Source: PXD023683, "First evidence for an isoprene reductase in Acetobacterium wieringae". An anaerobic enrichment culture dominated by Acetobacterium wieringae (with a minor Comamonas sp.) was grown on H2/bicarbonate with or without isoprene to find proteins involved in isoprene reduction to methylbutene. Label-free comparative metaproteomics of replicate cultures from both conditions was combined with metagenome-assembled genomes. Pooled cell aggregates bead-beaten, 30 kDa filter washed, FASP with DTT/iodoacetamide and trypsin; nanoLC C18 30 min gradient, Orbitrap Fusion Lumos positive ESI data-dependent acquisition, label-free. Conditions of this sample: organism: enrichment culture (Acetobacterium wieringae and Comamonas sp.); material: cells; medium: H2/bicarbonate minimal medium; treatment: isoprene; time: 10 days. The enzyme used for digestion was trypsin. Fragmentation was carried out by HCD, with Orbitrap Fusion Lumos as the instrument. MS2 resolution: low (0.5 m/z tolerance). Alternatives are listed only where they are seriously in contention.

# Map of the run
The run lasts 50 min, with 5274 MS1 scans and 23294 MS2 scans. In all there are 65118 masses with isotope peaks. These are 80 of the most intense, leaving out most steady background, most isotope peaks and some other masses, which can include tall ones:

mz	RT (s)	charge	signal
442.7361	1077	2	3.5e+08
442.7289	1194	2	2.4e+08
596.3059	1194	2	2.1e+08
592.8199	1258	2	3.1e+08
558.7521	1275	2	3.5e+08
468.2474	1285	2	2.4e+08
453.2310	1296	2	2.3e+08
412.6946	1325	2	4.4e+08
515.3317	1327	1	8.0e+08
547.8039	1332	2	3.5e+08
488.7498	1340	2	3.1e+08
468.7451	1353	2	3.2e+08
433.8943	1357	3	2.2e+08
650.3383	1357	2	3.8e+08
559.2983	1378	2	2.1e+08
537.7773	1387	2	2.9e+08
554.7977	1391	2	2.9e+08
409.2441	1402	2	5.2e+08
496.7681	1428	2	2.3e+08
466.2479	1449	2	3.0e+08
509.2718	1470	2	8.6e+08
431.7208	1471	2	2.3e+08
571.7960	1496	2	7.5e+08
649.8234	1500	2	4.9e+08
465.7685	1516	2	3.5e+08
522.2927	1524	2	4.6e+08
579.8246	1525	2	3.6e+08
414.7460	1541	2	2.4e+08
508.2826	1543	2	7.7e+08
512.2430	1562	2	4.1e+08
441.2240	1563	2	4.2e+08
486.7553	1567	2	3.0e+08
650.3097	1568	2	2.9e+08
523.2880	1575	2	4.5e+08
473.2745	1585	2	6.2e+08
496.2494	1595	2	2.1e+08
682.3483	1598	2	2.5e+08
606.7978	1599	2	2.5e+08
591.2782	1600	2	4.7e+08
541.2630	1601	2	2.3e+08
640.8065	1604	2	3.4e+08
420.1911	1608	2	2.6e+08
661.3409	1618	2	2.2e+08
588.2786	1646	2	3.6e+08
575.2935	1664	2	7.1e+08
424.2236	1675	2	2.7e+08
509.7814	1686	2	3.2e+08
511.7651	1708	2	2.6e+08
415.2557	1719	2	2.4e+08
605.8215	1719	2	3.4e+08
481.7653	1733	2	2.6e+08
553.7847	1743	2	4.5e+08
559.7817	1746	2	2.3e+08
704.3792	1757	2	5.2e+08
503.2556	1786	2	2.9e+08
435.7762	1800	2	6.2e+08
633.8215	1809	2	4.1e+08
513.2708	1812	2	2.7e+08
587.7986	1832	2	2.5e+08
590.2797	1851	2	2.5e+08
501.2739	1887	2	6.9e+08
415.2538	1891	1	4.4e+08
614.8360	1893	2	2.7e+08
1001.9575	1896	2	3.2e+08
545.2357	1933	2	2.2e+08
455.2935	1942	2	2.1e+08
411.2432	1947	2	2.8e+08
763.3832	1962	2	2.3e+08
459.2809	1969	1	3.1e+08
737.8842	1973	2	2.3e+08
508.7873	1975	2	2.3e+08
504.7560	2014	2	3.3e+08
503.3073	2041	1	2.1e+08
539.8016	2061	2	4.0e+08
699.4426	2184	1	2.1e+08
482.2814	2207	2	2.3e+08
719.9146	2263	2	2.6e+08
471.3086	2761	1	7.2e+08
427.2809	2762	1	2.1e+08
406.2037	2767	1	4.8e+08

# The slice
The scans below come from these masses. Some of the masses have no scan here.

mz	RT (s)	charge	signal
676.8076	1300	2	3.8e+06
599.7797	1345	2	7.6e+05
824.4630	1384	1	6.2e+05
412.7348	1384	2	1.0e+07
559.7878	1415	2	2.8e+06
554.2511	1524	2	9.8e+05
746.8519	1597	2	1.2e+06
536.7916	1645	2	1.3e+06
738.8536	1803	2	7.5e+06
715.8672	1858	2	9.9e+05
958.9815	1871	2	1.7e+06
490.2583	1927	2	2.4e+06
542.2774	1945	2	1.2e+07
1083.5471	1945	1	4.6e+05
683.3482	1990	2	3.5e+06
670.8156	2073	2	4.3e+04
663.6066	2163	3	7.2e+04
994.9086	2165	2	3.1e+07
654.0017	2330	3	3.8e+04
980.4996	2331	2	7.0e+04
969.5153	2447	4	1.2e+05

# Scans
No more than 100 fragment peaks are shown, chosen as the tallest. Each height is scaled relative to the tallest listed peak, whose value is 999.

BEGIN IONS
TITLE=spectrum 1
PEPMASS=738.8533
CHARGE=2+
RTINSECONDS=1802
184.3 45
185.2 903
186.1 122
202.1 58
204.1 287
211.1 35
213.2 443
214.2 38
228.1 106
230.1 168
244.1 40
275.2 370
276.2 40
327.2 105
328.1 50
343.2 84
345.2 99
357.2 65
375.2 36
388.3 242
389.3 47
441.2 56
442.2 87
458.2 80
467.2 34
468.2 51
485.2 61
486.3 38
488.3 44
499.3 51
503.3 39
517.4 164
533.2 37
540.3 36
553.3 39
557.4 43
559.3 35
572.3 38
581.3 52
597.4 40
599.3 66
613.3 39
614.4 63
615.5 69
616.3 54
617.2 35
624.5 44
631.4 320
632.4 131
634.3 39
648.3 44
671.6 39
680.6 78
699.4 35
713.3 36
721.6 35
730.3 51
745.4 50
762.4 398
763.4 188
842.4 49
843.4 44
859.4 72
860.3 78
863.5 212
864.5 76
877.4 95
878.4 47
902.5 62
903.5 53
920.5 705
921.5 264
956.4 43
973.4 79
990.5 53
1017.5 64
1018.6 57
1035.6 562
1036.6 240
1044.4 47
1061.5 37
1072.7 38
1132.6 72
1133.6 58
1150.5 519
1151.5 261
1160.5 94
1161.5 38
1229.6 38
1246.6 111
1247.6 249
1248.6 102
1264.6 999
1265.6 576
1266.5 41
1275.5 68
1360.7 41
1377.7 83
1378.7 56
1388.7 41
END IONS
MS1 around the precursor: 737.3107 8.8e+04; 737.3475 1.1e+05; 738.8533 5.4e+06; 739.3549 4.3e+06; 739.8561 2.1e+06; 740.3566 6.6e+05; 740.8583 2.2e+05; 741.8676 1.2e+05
Peak labels: 204.1: y2 +GK, 275.2: y3 +A, 388.3: y4 +L, 517.4: y5 +E, 631.4: y6 +N, 762.4: y7 +M, 863.5: y8 +T, 920.5: y9 +G, 1035.6: y10 +D, 1150.5: y11 +D, 1264.6: y12 +N, 1377.7: y13 +L, 213.2: b2 +VL, 327.2: b3 +N, 442.2: b4 +D, 557.4: b5 +D, 499.3: y5-H2O, 745.4: y7-NH3, 902.5: y9-H2O, 1017.5: y10-H2O, 1132.6: y11-H2O, 1246.6: y12-H2O, 1247.6: y12-NH3, 1360.7: y13-NH3, 540.3: b5-NH3, 597.4: b6-NH3, 185.2: a2, 1061.5: a10, 389.3: y4 M+1, 632.4: y6 M+1, 763.4: y7 M+1, 864.5: y8 M+1, 921.5: y9 M+1, 1036.6: y10 M+1, 1151.5: y11 M+1, 1248.6: y12-NH3 M+1, 1265.6: y12 M+1, 1378.7: y13 M+1
Proposed peptide: VLNDDGTMNELAGK (0.99)

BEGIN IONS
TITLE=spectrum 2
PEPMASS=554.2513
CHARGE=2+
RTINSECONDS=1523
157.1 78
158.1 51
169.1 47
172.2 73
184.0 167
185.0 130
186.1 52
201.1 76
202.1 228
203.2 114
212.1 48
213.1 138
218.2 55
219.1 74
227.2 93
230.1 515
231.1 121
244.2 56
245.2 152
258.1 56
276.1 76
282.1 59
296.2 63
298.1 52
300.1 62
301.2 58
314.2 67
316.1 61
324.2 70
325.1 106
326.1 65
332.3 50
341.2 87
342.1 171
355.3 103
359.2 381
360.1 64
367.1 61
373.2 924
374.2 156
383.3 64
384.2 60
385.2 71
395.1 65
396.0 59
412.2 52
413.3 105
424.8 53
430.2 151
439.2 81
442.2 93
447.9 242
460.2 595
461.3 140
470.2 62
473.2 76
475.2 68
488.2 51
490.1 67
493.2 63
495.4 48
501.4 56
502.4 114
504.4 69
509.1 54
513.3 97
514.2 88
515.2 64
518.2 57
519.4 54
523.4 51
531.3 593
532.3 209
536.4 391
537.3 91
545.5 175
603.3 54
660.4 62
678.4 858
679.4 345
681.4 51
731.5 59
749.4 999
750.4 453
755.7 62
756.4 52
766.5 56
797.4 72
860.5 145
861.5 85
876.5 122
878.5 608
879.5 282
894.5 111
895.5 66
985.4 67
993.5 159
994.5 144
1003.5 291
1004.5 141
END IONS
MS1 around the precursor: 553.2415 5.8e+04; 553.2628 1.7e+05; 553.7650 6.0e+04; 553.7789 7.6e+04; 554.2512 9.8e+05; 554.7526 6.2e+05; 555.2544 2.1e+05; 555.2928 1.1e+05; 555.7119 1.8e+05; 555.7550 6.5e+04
Peak labels: 276.1: y2 +EK, 373.2: y3 +P, 460.2: y4 +S, 531.3: y5 +A, 678.4: y6 +F, 749.4: y7 +A, 878.5: y8 +E, 993.5: y9 +D, 230.1: b2 +ND, 359.2: b3 +E, 430.2: b4 +A, 258.1: y2-H2O, 355.3: y3-H2O, 513.3: y5-H2O, 660.4: y6-H2O, 860.5: y8-H2O, 212.1: b2-H2O, 213.1: b2-NH3, 341.2: b3-H2O, 342.1: b3-NH3, 412.2: b4-H2O, 413.3: b4-NH3, 202.1: a2, 545.5: prec-H2O²⁺, 360.1: b3 M+1, 374.2: y3 M+1, 461.3: y4 M+1, 532.3: y5 M+1, 679.4: y6 M+1, 750.4: y7 M+1, 861.5: y8-H2O M+1, 879.5: y8 M+1
Proposed peptide: NDEAFASPEK (0.99)

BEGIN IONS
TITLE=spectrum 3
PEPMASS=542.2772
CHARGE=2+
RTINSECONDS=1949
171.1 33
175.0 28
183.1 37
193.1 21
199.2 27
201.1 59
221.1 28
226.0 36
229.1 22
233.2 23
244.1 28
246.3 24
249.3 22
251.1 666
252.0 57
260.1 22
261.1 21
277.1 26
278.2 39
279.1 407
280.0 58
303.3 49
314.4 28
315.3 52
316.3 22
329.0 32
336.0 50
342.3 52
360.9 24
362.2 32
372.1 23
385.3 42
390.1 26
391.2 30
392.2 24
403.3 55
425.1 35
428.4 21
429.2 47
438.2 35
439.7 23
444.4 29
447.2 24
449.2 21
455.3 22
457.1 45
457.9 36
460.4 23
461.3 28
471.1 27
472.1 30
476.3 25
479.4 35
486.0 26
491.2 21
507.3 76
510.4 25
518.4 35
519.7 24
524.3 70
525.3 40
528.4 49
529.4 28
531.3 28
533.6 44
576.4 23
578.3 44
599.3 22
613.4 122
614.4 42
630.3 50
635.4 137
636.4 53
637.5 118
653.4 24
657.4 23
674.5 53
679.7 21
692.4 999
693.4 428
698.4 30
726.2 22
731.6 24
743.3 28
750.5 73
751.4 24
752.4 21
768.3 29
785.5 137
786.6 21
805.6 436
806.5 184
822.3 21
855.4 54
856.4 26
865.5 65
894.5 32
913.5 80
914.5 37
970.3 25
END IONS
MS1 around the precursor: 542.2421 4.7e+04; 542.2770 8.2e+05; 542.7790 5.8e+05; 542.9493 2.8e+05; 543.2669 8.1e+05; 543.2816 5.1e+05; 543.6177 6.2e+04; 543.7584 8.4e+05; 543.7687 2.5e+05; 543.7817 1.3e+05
Peak labels: 246.3: y2 +VK, 303.3: y3 +G, 507.3: y5 +GF, 635.4: y7 +GA, 692.4: y8 +G, 805.6: y9 +I, 279.1: b2 +DY, 449.2: b4 +IG, 229.1: y2-NH3, 251.1: a2, 636.4: y7 M+1, 693.4: y8 M+1, 806.5: y9 M+1
Proposed peptide: DYIGGAGFGVK (0.99)

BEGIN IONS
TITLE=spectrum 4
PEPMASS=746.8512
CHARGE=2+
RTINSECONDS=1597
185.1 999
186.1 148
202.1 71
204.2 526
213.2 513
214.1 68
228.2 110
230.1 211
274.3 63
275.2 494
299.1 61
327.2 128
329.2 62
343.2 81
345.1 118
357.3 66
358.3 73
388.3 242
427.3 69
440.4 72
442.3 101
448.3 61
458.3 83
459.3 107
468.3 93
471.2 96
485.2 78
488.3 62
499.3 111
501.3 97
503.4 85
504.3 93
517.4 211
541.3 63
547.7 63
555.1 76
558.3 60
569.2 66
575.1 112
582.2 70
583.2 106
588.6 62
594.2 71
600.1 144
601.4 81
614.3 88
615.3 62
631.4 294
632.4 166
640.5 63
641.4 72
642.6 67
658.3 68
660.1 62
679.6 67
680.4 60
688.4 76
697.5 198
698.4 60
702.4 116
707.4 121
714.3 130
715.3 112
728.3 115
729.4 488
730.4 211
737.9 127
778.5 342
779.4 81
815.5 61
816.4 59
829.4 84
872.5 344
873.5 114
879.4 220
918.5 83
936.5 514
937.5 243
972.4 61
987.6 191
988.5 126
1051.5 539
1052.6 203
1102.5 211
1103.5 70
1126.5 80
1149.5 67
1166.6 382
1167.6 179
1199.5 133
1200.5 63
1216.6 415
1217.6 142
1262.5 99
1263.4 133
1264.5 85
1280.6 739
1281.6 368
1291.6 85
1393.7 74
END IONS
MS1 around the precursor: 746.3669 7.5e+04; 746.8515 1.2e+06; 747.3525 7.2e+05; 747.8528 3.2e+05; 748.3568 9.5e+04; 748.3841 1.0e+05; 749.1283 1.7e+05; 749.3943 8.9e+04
Against scan 1, the neutral mass is about 16.00 Da heavier. Shared peaks include that scan's b2, b3, b4, y2, y3, y4, y5 and y6. Moved by the same mass: scan 1's y7 to 778.5, y8 to 879.4, y9 to 936.5, y10 to 1051.5, y11 to 1166.6.
Peak labels: 204.2: y2 +GK, 275.2: y3 +A, 388.3: y4 +L, 517.4: y5 +E, 631.4: y6 +N, 778.5: y7 +M(+15.99), 879.4: y8 +T, 440.4: y8²⁺, 936.5: y9 +G, 1051.5: y10 +D, 1166.6: y11 +D, 1280.6: y12 +N, 1393.7: y13 +L, 697.5: y13²⁺, 213.2: b2 +VL, 327.2: b3 +N, 442.3: b4 +D, 614.3: b6 +DG, 499.3: y5-H2O, 918.5: y9-H2O, 1149.5: y11-NH3, 688.4: y13-H2O²⁺, 185.1: a2, 737.9: prec-H2O²⁺, 779.4: y7 M+1, 937.5: y9 M+1, 1052.6: y10 M+1, 1167.6: y11 M+1, 1281.6: y12 M+1
Proposed peptide: VLNDDGTM(+15.99)NELAGK (0.99)

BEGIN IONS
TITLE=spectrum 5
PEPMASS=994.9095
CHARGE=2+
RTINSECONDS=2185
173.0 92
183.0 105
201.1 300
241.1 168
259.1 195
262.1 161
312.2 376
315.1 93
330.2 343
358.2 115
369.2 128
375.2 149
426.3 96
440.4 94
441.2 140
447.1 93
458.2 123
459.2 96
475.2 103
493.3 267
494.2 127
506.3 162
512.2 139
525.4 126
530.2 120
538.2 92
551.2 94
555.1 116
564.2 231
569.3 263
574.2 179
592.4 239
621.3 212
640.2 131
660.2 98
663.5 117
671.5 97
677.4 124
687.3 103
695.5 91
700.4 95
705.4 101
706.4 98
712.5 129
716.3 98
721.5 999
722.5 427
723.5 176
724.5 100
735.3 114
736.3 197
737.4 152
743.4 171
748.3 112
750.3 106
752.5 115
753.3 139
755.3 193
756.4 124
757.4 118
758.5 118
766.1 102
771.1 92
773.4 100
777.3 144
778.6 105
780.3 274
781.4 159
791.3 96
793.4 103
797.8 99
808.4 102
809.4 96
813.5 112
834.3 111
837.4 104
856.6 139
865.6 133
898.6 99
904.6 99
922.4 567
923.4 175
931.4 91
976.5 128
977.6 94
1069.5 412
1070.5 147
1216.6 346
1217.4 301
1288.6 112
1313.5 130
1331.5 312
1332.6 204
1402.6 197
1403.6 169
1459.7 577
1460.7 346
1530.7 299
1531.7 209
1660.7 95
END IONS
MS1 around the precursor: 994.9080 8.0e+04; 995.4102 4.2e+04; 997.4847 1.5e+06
Peak labels: 262.1: y2 +DK, 375.2: y3 +I, 506.3: y4 +M, 621.3: y5 +D, 736.3: y6 +D, 922.4: y8 +GE, 1069.5: y9 +F, 1216.6: y10 +F, 1331.5: y11 +D, 1402.6: y12 +A, 1459.7: y13 +G, 1530.7: y14 +A, 766.1: y14²⁺, 201.1: b2 +EA, 330.2: b3 +E, 459.2: b4 +E, 530.2: b5 +A, 773.4: b8 +GAD, 721.5: y13-H2O²⁺, 183.0: b2-H2O, 312.2: b3-H2O, 441.2: b4-H2O, 512.2: b5-H2O, 569.3: b6-H2O, 755.3: b8-H2O, 923.4: y8 M+1, 1070.5: y9 M+1, 1217.4: y10 M+1, 1332.6: y11 M+1, 1403.6: y12 M+1, 1460.7: y13 M+1, 1531.7: y14 M+1
Proposed peptide: EAEEAGADFFGEDDMIDK (0.99)

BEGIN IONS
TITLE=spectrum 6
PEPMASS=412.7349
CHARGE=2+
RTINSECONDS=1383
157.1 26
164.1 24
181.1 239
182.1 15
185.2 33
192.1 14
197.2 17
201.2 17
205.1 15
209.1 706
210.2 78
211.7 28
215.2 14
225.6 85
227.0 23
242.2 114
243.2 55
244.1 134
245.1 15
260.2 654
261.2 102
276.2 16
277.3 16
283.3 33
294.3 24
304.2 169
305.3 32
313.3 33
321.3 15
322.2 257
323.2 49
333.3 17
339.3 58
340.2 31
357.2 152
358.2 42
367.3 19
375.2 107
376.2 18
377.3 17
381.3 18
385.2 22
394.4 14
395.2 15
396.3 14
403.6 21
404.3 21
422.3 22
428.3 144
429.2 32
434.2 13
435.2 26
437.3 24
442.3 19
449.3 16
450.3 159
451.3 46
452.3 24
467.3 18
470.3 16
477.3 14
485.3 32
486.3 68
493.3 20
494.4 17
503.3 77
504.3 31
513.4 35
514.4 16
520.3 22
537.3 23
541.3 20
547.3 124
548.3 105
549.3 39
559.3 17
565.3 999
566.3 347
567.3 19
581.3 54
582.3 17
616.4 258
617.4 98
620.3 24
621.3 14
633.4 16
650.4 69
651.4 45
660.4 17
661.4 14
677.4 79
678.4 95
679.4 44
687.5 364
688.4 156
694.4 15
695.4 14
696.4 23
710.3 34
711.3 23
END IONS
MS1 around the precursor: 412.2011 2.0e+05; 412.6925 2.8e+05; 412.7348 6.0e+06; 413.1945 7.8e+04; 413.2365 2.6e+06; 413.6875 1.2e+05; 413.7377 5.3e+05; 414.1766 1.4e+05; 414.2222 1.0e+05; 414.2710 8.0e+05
Peak labels: 260.2: y2 +LK, 375.2: y3 +D, 503.3: y4 +Q, 616.4: y5 +I, 687.5: y6 +A, 209.1: b2 +HA, 322.2: b3 +I, 450.3: b4 +Q, 225.6: b4²⁺, 565.3: b5 +D, 678.4: b6 +L, 242.2: y2-H2O, 357.2: y3-H2O, 485.3: y4-H2O, 486.3: y4-NH3, 304.2: b3-H2O, 547.3: b5-H2O, 181.1: a2, 294.3: a3, 422.3: a4, 537.3: a5, 650.4: a6, 376.2: y3 M+1, 451.3: b4 M+1, 504.3: y4 M+1, 566.3: b5 M+1, 617.4: y5 M+1, 679.4: b6 M+1, 688.4: y6 M+1
Proposed peptide: HAIQDLK (0.99)

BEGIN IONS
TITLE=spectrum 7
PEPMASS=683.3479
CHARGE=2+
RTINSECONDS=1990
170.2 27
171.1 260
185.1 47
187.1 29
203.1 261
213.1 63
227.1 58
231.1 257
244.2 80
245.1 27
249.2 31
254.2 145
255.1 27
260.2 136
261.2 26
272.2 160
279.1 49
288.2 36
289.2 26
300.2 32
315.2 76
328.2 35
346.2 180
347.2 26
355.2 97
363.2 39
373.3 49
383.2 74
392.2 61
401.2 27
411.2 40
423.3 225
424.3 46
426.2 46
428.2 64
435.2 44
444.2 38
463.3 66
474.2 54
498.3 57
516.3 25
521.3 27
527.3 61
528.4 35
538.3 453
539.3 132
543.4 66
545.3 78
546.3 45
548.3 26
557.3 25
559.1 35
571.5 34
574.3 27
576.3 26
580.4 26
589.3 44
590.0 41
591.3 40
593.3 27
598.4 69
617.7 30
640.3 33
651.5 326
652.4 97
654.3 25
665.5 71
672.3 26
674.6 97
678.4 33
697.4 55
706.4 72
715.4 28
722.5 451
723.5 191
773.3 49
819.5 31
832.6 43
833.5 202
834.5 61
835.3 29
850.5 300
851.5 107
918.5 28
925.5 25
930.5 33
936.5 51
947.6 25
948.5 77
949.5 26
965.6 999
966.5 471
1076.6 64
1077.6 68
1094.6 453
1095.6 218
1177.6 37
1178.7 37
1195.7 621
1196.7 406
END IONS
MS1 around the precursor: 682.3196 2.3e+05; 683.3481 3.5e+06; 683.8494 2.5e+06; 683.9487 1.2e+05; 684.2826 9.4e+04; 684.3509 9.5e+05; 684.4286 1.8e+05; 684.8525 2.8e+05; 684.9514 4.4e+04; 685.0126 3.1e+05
Peak labels: 260.2: y2 +IK, 423.3: y3 +Y, 538.3: y4 +D, 651.5: y5 +I, 722.5: y6 +A, 850.5: y7 +Q, 965.6: y8 +D, 1094.6: y9 +E, 1195.7: y10 +T, 171.1: b2 +GI, 272.2: b3 +T, 401.2: b4 +E, 516.3: b5 +D, 715.4: b7 +QA, 521.3: y4-NH3, 832.6: y7-H2O, 833.5: y7-NH3, 947.6: y8-H2O, 948.5: y8-NH3, 1076.6: y9-H2O, 1077.6: y9-NH3, 1177.6: y10-H2O, 254.2: b3-H2O, 383.2: b4-H2O, 498.3: b5-H2O, 697.4: b7-H2O, 925.5: b9-H2O, 244.2: a3, 373.3: a4, 674.6: prec-H2O²⁺, 424.3: y3 M+1, 539.3: y4 M+1, 652.4: y5 M+1, 723.5: y6 M+1, 834.5: y7-NH3 M+1, 851.5: y7 M+1, 949.5: y8-NH3 M+1, 966.5: y8 M+1, 1095.6: y9 M+1, 1196.7: y10 M+1
Proposed peptide: GITEDQAIDYIK (0.99)

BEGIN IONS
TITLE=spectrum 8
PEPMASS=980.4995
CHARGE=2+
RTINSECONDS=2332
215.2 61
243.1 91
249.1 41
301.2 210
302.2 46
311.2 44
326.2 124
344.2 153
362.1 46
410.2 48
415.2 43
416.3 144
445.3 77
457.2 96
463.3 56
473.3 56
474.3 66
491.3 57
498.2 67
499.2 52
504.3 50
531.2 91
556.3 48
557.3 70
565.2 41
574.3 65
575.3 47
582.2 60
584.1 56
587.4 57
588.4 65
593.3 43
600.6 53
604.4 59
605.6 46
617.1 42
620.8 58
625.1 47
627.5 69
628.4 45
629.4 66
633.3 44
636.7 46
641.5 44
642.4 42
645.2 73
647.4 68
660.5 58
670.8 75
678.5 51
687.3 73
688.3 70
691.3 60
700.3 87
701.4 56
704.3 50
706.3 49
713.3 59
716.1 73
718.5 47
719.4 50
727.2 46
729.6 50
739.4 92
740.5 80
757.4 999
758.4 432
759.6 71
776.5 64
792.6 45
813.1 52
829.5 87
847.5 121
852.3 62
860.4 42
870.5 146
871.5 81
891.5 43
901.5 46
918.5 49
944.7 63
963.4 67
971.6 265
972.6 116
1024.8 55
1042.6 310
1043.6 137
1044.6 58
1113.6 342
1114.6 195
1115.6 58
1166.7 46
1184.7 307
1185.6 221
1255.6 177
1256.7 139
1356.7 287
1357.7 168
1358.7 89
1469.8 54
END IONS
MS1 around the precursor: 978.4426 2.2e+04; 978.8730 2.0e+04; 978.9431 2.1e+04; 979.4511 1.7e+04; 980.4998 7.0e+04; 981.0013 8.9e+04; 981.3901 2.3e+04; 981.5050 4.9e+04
Peak labels: 301.2: y3 +GPK, 416.3: y4 +D, 531.2: y5 +D, 757.4: y7 +PE, 870.5: y8 +I, 1042.6: y10 +AT, 1113.6: y11 +A, 557.3: y11²⁺, 1184.7: y12 +A, 1255.6: y13 +A, 1356.7: y14 +T, 1469.8: y15 +L, 243.1: b2 +LE, 344.2: b3 +T, 491.3: b4 +F, 604.4: b5 +L, 776.5: b7 +TA, 847.5: b8 +A, 918.5: b9 +A, 739.4: y7-H2O, 326.2: b3-H2O, 473.3: b4-H2O, 829.5: b8-H2O, 215.2: a2, 463.3: a4, 758.4: y7 M+1, 871.5: y8 M+1, 1043.6: y10 M+1, 1114.6: y11 M+1, 1185.6: y12 M+1, 1256.7: y13 M+1, 1357.7: y14 M+1
Proposed peptide: LETFLTAAAATIPEDDGPK (0.99)

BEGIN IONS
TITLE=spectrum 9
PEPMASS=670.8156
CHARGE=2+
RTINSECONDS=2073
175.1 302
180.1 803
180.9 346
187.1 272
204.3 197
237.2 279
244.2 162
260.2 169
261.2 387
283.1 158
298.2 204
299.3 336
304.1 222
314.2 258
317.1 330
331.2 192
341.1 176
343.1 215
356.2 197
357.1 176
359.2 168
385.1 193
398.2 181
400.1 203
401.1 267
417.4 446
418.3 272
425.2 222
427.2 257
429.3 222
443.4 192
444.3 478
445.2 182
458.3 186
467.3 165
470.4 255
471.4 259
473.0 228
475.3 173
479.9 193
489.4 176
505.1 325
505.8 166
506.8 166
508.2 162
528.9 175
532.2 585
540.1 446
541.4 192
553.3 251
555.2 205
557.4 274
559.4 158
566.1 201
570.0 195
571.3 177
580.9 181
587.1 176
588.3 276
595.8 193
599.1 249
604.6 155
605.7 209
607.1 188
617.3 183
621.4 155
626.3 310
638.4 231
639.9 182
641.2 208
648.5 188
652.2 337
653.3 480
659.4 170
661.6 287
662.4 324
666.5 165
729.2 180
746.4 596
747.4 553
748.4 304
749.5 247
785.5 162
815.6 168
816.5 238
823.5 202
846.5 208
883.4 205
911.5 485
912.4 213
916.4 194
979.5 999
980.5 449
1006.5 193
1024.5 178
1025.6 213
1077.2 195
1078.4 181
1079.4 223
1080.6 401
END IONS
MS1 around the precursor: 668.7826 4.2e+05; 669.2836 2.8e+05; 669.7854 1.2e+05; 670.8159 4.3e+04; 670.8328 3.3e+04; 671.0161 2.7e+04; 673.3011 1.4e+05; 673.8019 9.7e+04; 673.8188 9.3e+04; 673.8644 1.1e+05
Peak labels: none
Proposed peptide: no reliable match

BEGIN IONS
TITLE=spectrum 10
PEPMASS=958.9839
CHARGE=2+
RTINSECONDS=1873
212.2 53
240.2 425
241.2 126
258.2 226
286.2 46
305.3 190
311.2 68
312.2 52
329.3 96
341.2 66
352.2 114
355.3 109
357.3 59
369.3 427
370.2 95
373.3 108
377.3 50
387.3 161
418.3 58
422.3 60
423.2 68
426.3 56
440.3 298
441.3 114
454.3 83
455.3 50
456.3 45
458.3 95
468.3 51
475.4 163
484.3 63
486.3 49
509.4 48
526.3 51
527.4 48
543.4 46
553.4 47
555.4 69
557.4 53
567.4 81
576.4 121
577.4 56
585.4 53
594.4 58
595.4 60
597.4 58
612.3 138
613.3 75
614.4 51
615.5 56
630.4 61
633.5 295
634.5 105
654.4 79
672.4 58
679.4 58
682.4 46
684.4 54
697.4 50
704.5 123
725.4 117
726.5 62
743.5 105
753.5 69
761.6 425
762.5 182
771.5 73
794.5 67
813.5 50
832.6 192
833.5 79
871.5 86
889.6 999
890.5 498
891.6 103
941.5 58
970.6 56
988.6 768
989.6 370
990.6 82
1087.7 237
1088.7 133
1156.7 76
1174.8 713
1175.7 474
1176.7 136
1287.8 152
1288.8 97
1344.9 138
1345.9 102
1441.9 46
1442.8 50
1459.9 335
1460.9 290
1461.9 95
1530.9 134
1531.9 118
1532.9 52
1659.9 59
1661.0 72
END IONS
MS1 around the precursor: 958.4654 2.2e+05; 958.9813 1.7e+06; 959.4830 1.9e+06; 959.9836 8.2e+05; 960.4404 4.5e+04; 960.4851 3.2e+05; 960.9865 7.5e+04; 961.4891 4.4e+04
Peak labels: none
Proposed peptide: none found

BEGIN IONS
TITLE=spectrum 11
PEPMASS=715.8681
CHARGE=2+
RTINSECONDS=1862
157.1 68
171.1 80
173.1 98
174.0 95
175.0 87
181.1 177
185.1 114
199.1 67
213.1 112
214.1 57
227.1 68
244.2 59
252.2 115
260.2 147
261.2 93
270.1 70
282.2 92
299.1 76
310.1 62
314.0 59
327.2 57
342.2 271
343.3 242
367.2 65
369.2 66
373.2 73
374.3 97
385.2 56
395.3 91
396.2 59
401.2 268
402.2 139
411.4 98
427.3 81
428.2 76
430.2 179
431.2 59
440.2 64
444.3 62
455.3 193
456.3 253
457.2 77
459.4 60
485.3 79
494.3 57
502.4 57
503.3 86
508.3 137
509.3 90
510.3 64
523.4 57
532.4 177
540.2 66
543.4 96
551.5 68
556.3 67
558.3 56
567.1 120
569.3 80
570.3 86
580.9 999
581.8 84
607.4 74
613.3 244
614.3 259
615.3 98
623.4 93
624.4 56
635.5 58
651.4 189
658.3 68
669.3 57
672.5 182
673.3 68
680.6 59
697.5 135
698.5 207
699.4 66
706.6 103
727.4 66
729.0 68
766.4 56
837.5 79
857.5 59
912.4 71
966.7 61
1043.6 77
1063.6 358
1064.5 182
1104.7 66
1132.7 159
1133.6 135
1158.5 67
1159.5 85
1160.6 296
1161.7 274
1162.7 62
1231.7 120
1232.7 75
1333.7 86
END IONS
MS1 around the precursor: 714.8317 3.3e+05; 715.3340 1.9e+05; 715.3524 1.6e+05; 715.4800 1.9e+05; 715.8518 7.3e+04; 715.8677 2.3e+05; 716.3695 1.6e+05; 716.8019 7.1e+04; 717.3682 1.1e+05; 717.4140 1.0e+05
Peak labels: 260.2: y2 +LK, 373.2: y3 +I, 444.3: y4 +A, 607.4: y5 +Y, 1132.7: y10, 567.1: y10²⁺, 672.5: y12²⁺ +PN, 185.1: b2 +SP, 299.1: b3 +N, 427.3: y4-NH3, 282.2: b3-NH3, 157.1: a2, 1133.6: y10 M+1
Proposed peptide: SPNPNEANYAILK (0.90)

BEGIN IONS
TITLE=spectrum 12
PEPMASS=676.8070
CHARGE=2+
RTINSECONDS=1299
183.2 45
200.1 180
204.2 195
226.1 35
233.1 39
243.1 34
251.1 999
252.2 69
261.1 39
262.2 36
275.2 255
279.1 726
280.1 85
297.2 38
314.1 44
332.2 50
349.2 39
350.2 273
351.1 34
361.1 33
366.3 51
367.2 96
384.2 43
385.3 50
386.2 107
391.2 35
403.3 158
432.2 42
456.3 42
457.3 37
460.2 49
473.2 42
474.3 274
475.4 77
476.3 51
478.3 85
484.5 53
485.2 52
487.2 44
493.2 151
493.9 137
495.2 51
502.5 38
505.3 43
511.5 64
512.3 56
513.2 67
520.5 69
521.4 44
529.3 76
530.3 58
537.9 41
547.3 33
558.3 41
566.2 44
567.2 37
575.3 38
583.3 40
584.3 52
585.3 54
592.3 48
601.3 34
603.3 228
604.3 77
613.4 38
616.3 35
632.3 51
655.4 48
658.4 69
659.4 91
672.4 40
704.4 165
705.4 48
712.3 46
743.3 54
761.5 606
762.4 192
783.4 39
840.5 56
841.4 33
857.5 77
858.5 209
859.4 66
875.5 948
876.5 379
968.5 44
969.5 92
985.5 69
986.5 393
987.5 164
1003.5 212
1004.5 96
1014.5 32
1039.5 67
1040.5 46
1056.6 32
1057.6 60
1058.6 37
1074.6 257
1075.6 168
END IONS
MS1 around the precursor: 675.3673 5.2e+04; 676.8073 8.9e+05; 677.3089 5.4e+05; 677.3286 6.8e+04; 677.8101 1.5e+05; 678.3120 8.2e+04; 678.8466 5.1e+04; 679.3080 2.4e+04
Peak labels: 204.2: y2 +GK, 275.2: y3 +A, 403.3: y4 +Q, 474.3: y5 +A, 603.3: y6 +E, 704.4: y7 +T, 761.5: y8 +G, 875.5: y9 +N, 1003.5: y10 +Q, 1074.6: y11 +A, 279.1: b2 +DY, 350.2: b3 +A, 478.3: b4 +Q, 592.3: b5 +N, 385.3: y4-H2O, 386.2: y4-NH3, 456.3: y5-H2O, 585.3: y6-H2O, 857.5: y9-H2O, 858.5: y9-NH3, 985.5: y10-H2O, 986.5: y10-NH3, 493.2: y10-H2O²⁺, 1056.6: y11-H2O, 1057.6: y11-NH3, 261.1: b2-H2O, 332.2: b3-H2O, 460.2: b4-H2O, 575.3: b5-NH3, 632.3: b6-NH3, 251.1: a2, 351.1: b3 M+1, 475.4: y5 M+1, 604.3: y6 M+1, 705.4: y7 M+1, 762.4: y8 M+1, 859.4: y9-NH3 M+1, 876.5: y9 M+1, 987.5: y10-NH3 M+1, 1004.5: y10 M+1, 1058.6: y11-NH3 M+1, 1075.6: y11 M+1
Proposed peptide: DYAQNGTEAQAGK (0.99)

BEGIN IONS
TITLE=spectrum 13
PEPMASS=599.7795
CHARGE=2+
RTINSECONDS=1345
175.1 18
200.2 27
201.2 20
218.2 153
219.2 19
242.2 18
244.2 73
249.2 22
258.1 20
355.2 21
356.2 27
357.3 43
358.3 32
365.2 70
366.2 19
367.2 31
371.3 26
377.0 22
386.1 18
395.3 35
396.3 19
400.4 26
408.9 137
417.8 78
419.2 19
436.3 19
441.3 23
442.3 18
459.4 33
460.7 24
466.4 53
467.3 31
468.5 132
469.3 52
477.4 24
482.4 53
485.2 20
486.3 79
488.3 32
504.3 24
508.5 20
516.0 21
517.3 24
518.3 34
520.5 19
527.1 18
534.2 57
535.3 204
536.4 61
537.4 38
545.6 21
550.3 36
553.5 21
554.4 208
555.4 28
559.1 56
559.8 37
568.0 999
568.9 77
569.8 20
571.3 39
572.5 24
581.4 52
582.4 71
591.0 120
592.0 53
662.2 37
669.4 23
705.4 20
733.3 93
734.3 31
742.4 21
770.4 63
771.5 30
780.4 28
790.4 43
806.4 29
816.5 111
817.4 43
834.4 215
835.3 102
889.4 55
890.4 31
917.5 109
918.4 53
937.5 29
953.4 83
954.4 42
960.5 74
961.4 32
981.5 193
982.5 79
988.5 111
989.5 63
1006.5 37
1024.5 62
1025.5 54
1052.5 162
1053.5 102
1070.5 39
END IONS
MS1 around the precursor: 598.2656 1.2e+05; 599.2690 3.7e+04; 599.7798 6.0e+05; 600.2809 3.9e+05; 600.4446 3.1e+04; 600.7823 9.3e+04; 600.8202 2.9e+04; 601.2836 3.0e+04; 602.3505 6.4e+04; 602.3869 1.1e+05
Peak labels: 218.2: y2 +AK, 365.2: y3 +F, 466.4: y4 +T, 780.4: y7 +ENA, 419.2: b3 +M(+15.99)DR, 662.2: b5 +EN, 733.3: b6 +A, 834.4: b7 +T, 981.5: b8 +F, 1052.5: b9 +A, 200.2: y2-H2O, 816.5: b7-H2O, 408.9: b7-H2O²⁺, 705.4: a6, 591.0: prec-H2O²⁺, 366.2: y3 M+1, 734.3: b6 M+1, 835.3: b7 M+1, 982.5: b8 M+1, 1053.5: b9 M+1
Proposed peptide: M(+15.99)DRENATFAK (0.99)

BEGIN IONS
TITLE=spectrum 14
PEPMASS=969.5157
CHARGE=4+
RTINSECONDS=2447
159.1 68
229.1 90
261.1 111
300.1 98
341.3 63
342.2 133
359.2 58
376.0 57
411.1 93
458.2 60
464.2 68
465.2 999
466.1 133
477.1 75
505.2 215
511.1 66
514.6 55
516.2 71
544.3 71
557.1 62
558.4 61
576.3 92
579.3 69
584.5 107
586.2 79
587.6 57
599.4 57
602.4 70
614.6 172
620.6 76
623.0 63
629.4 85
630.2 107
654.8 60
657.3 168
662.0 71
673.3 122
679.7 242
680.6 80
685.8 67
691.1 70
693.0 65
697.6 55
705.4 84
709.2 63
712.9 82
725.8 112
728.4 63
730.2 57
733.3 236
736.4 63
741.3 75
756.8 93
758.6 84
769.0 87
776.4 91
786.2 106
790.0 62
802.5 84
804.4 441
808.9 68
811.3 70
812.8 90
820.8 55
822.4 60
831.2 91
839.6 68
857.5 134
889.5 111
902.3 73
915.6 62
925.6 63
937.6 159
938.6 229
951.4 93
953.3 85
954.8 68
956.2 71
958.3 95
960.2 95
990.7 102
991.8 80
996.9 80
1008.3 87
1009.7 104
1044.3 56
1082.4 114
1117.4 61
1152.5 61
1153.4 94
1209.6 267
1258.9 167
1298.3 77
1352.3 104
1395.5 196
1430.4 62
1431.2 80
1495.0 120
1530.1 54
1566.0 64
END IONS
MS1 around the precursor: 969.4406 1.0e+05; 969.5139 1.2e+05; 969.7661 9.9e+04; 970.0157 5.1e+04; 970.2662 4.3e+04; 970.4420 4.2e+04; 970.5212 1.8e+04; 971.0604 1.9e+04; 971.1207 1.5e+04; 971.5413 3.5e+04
Peak labels: 937.6: y8, 1008.3: y9 +A, 804.4: y14²⁺, 1117.4: y21²⁺, 1152.5: y22²⁺ +A, 769.0: y22³⁺, 1258.9: y24²⁺ +VL, 1430.4: y28²⁺, 996.9: y29³⁺ +Q, 1530.1: y30²⁺ +A, 458.2: b5, 557.1: b6 +V, 822.4: y7-H2O, 159.1: a2, 990.7: y9-H2O or y29-H2O³⁺, 1209.6: y23²⁺ or b37³⁺
Proposed peptide: VSVGDVSTAAQASNAVLAAAIANKGDEKNIAPGLQFFTK at M+1 (0.50); or VSVGDVSTAAQASNAVLAAAIAN(+0.98)KGDEKNIAPGLQFFTK (0.10); or VSVGDVSTAAQASNAVLAAAIANKGDEKN(+0.98)IAPGLQFFTK (0.05); or something unlisted (0.35)

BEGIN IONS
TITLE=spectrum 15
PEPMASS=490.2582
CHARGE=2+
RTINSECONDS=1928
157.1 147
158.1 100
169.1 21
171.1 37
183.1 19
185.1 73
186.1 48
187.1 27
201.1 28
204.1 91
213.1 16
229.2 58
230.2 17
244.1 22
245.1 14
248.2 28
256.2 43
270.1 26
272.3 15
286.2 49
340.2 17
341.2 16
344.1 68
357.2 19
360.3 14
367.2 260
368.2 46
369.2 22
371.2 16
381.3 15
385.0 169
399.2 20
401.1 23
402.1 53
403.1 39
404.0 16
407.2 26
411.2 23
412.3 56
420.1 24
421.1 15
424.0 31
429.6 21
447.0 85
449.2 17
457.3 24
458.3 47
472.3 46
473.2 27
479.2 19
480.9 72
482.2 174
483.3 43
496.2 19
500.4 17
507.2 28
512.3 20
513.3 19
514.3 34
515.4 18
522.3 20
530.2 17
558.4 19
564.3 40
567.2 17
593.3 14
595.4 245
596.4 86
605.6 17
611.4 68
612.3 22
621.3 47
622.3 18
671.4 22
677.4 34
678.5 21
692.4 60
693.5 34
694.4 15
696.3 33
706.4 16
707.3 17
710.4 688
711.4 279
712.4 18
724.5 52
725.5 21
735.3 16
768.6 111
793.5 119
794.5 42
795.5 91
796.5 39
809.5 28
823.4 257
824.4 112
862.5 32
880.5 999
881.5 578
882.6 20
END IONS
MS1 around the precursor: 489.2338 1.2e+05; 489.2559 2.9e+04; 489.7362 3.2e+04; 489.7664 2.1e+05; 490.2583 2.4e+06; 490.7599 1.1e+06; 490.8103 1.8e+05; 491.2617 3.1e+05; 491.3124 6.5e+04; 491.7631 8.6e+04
Peak labels: 204.1: y2 +GK, 367.2: y3 +Y, 482.2: y4 +D, 595.4: y5 +L, 710.4: y6 +D, 823.4: y7 +I, 880.5: y8 +G, 157.1: b2 +VG, 270.1: b3 +I, 692.4: y6-H2O, 862.5: y8-H2O, 368.2: y3 M+1, 483.3: y4 M+1, 596.4: y5 M+1, 693.5: y6-H2O M+1, 711.4: y6 M+1, 824.4: y7 M+1, 881.5: y8 M+1
Proposed peptide: VGIDLDYGK (0.99)

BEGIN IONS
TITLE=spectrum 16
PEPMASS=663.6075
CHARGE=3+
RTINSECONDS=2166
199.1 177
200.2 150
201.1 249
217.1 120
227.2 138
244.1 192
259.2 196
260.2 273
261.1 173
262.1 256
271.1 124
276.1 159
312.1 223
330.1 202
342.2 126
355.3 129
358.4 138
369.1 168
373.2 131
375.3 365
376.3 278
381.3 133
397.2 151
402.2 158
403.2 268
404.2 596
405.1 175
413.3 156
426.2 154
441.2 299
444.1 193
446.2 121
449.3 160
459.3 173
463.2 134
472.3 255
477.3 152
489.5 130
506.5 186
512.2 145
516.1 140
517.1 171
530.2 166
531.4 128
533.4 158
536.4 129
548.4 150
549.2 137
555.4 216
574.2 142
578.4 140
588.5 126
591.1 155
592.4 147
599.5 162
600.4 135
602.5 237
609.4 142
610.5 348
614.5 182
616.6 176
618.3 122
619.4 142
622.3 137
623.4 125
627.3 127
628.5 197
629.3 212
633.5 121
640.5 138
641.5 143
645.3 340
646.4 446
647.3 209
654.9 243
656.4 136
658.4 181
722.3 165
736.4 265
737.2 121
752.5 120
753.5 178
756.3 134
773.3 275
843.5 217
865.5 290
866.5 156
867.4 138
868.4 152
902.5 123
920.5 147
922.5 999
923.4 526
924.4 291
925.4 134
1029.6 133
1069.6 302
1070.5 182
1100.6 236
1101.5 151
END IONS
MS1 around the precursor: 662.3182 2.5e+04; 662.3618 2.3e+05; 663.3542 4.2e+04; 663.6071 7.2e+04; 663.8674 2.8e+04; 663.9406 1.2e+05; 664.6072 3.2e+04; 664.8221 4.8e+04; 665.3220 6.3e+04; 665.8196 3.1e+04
Same neutral mass as scan 5, at another charge and at about the same time. Shared peaks include scan 5's b5, b8, y2, y3, y4, y6, y8 and y9.
Peak labels: 262.1: y2 +DK, 375.3: y3 +I, 506.5: y4 +M, 736.4: y6 +DD, 865.5: y7 +E, 922.5: y8 +G, 1069.6: y9 +F, 201.1: b2 +EA, 459.3: b4 +EE, 530.2: b5 +A, 658.4: b7 +GA, 773.3: b8 +D, 920.5: b9 +F, 627.3: b12²⁺ +FGE, 312.1: b3-H2O, 737.2: y6 M+1, 866.5: y7 M+1, 923.4: y8 M+1, 1070.5: y9 M+1
Proposed peptide: EAEEAGADFFGEDDMIDK (0.99)

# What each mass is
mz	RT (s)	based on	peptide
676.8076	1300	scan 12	DYAQNGTEAQAGK
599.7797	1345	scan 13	M(+15.99)DRENATFAK
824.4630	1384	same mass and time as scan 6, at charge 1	HAIQDLK
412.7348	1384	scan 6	HAIQDLK
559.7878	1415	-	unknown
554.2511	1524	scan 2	NDEAFASPEK
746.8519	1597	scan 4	VLNDDGTM(+15.99)NELAGK
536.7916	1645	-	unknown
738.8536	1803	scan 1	VLNDDGTMNELAGK
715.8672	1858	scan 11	SPNPNEANYAILK
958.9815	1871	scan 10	unknown
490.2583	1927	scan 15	VGIDLDYGK
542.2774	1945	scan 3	DYIGGAGFGVK
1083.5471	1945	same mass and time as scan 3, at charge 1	DYIGGAGFGVK
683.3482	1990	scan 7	GITEDQAIDYIK
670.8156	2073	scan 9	unknown
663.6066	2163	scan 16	EAEEAGADFFGEDDMIDK
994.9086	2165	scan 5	EAEEAGADFFGEDDMIDK
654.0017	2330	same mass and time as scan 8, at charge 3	LETFLTAAAATIPEDDGPK
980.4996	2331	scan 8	LETFLTAAAATIPEDDGPK
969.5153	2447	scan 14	VSVGDVSTAAQASNAVLAAAIANKGDEKNIAPGLQFFTK at M+1 (only a guess)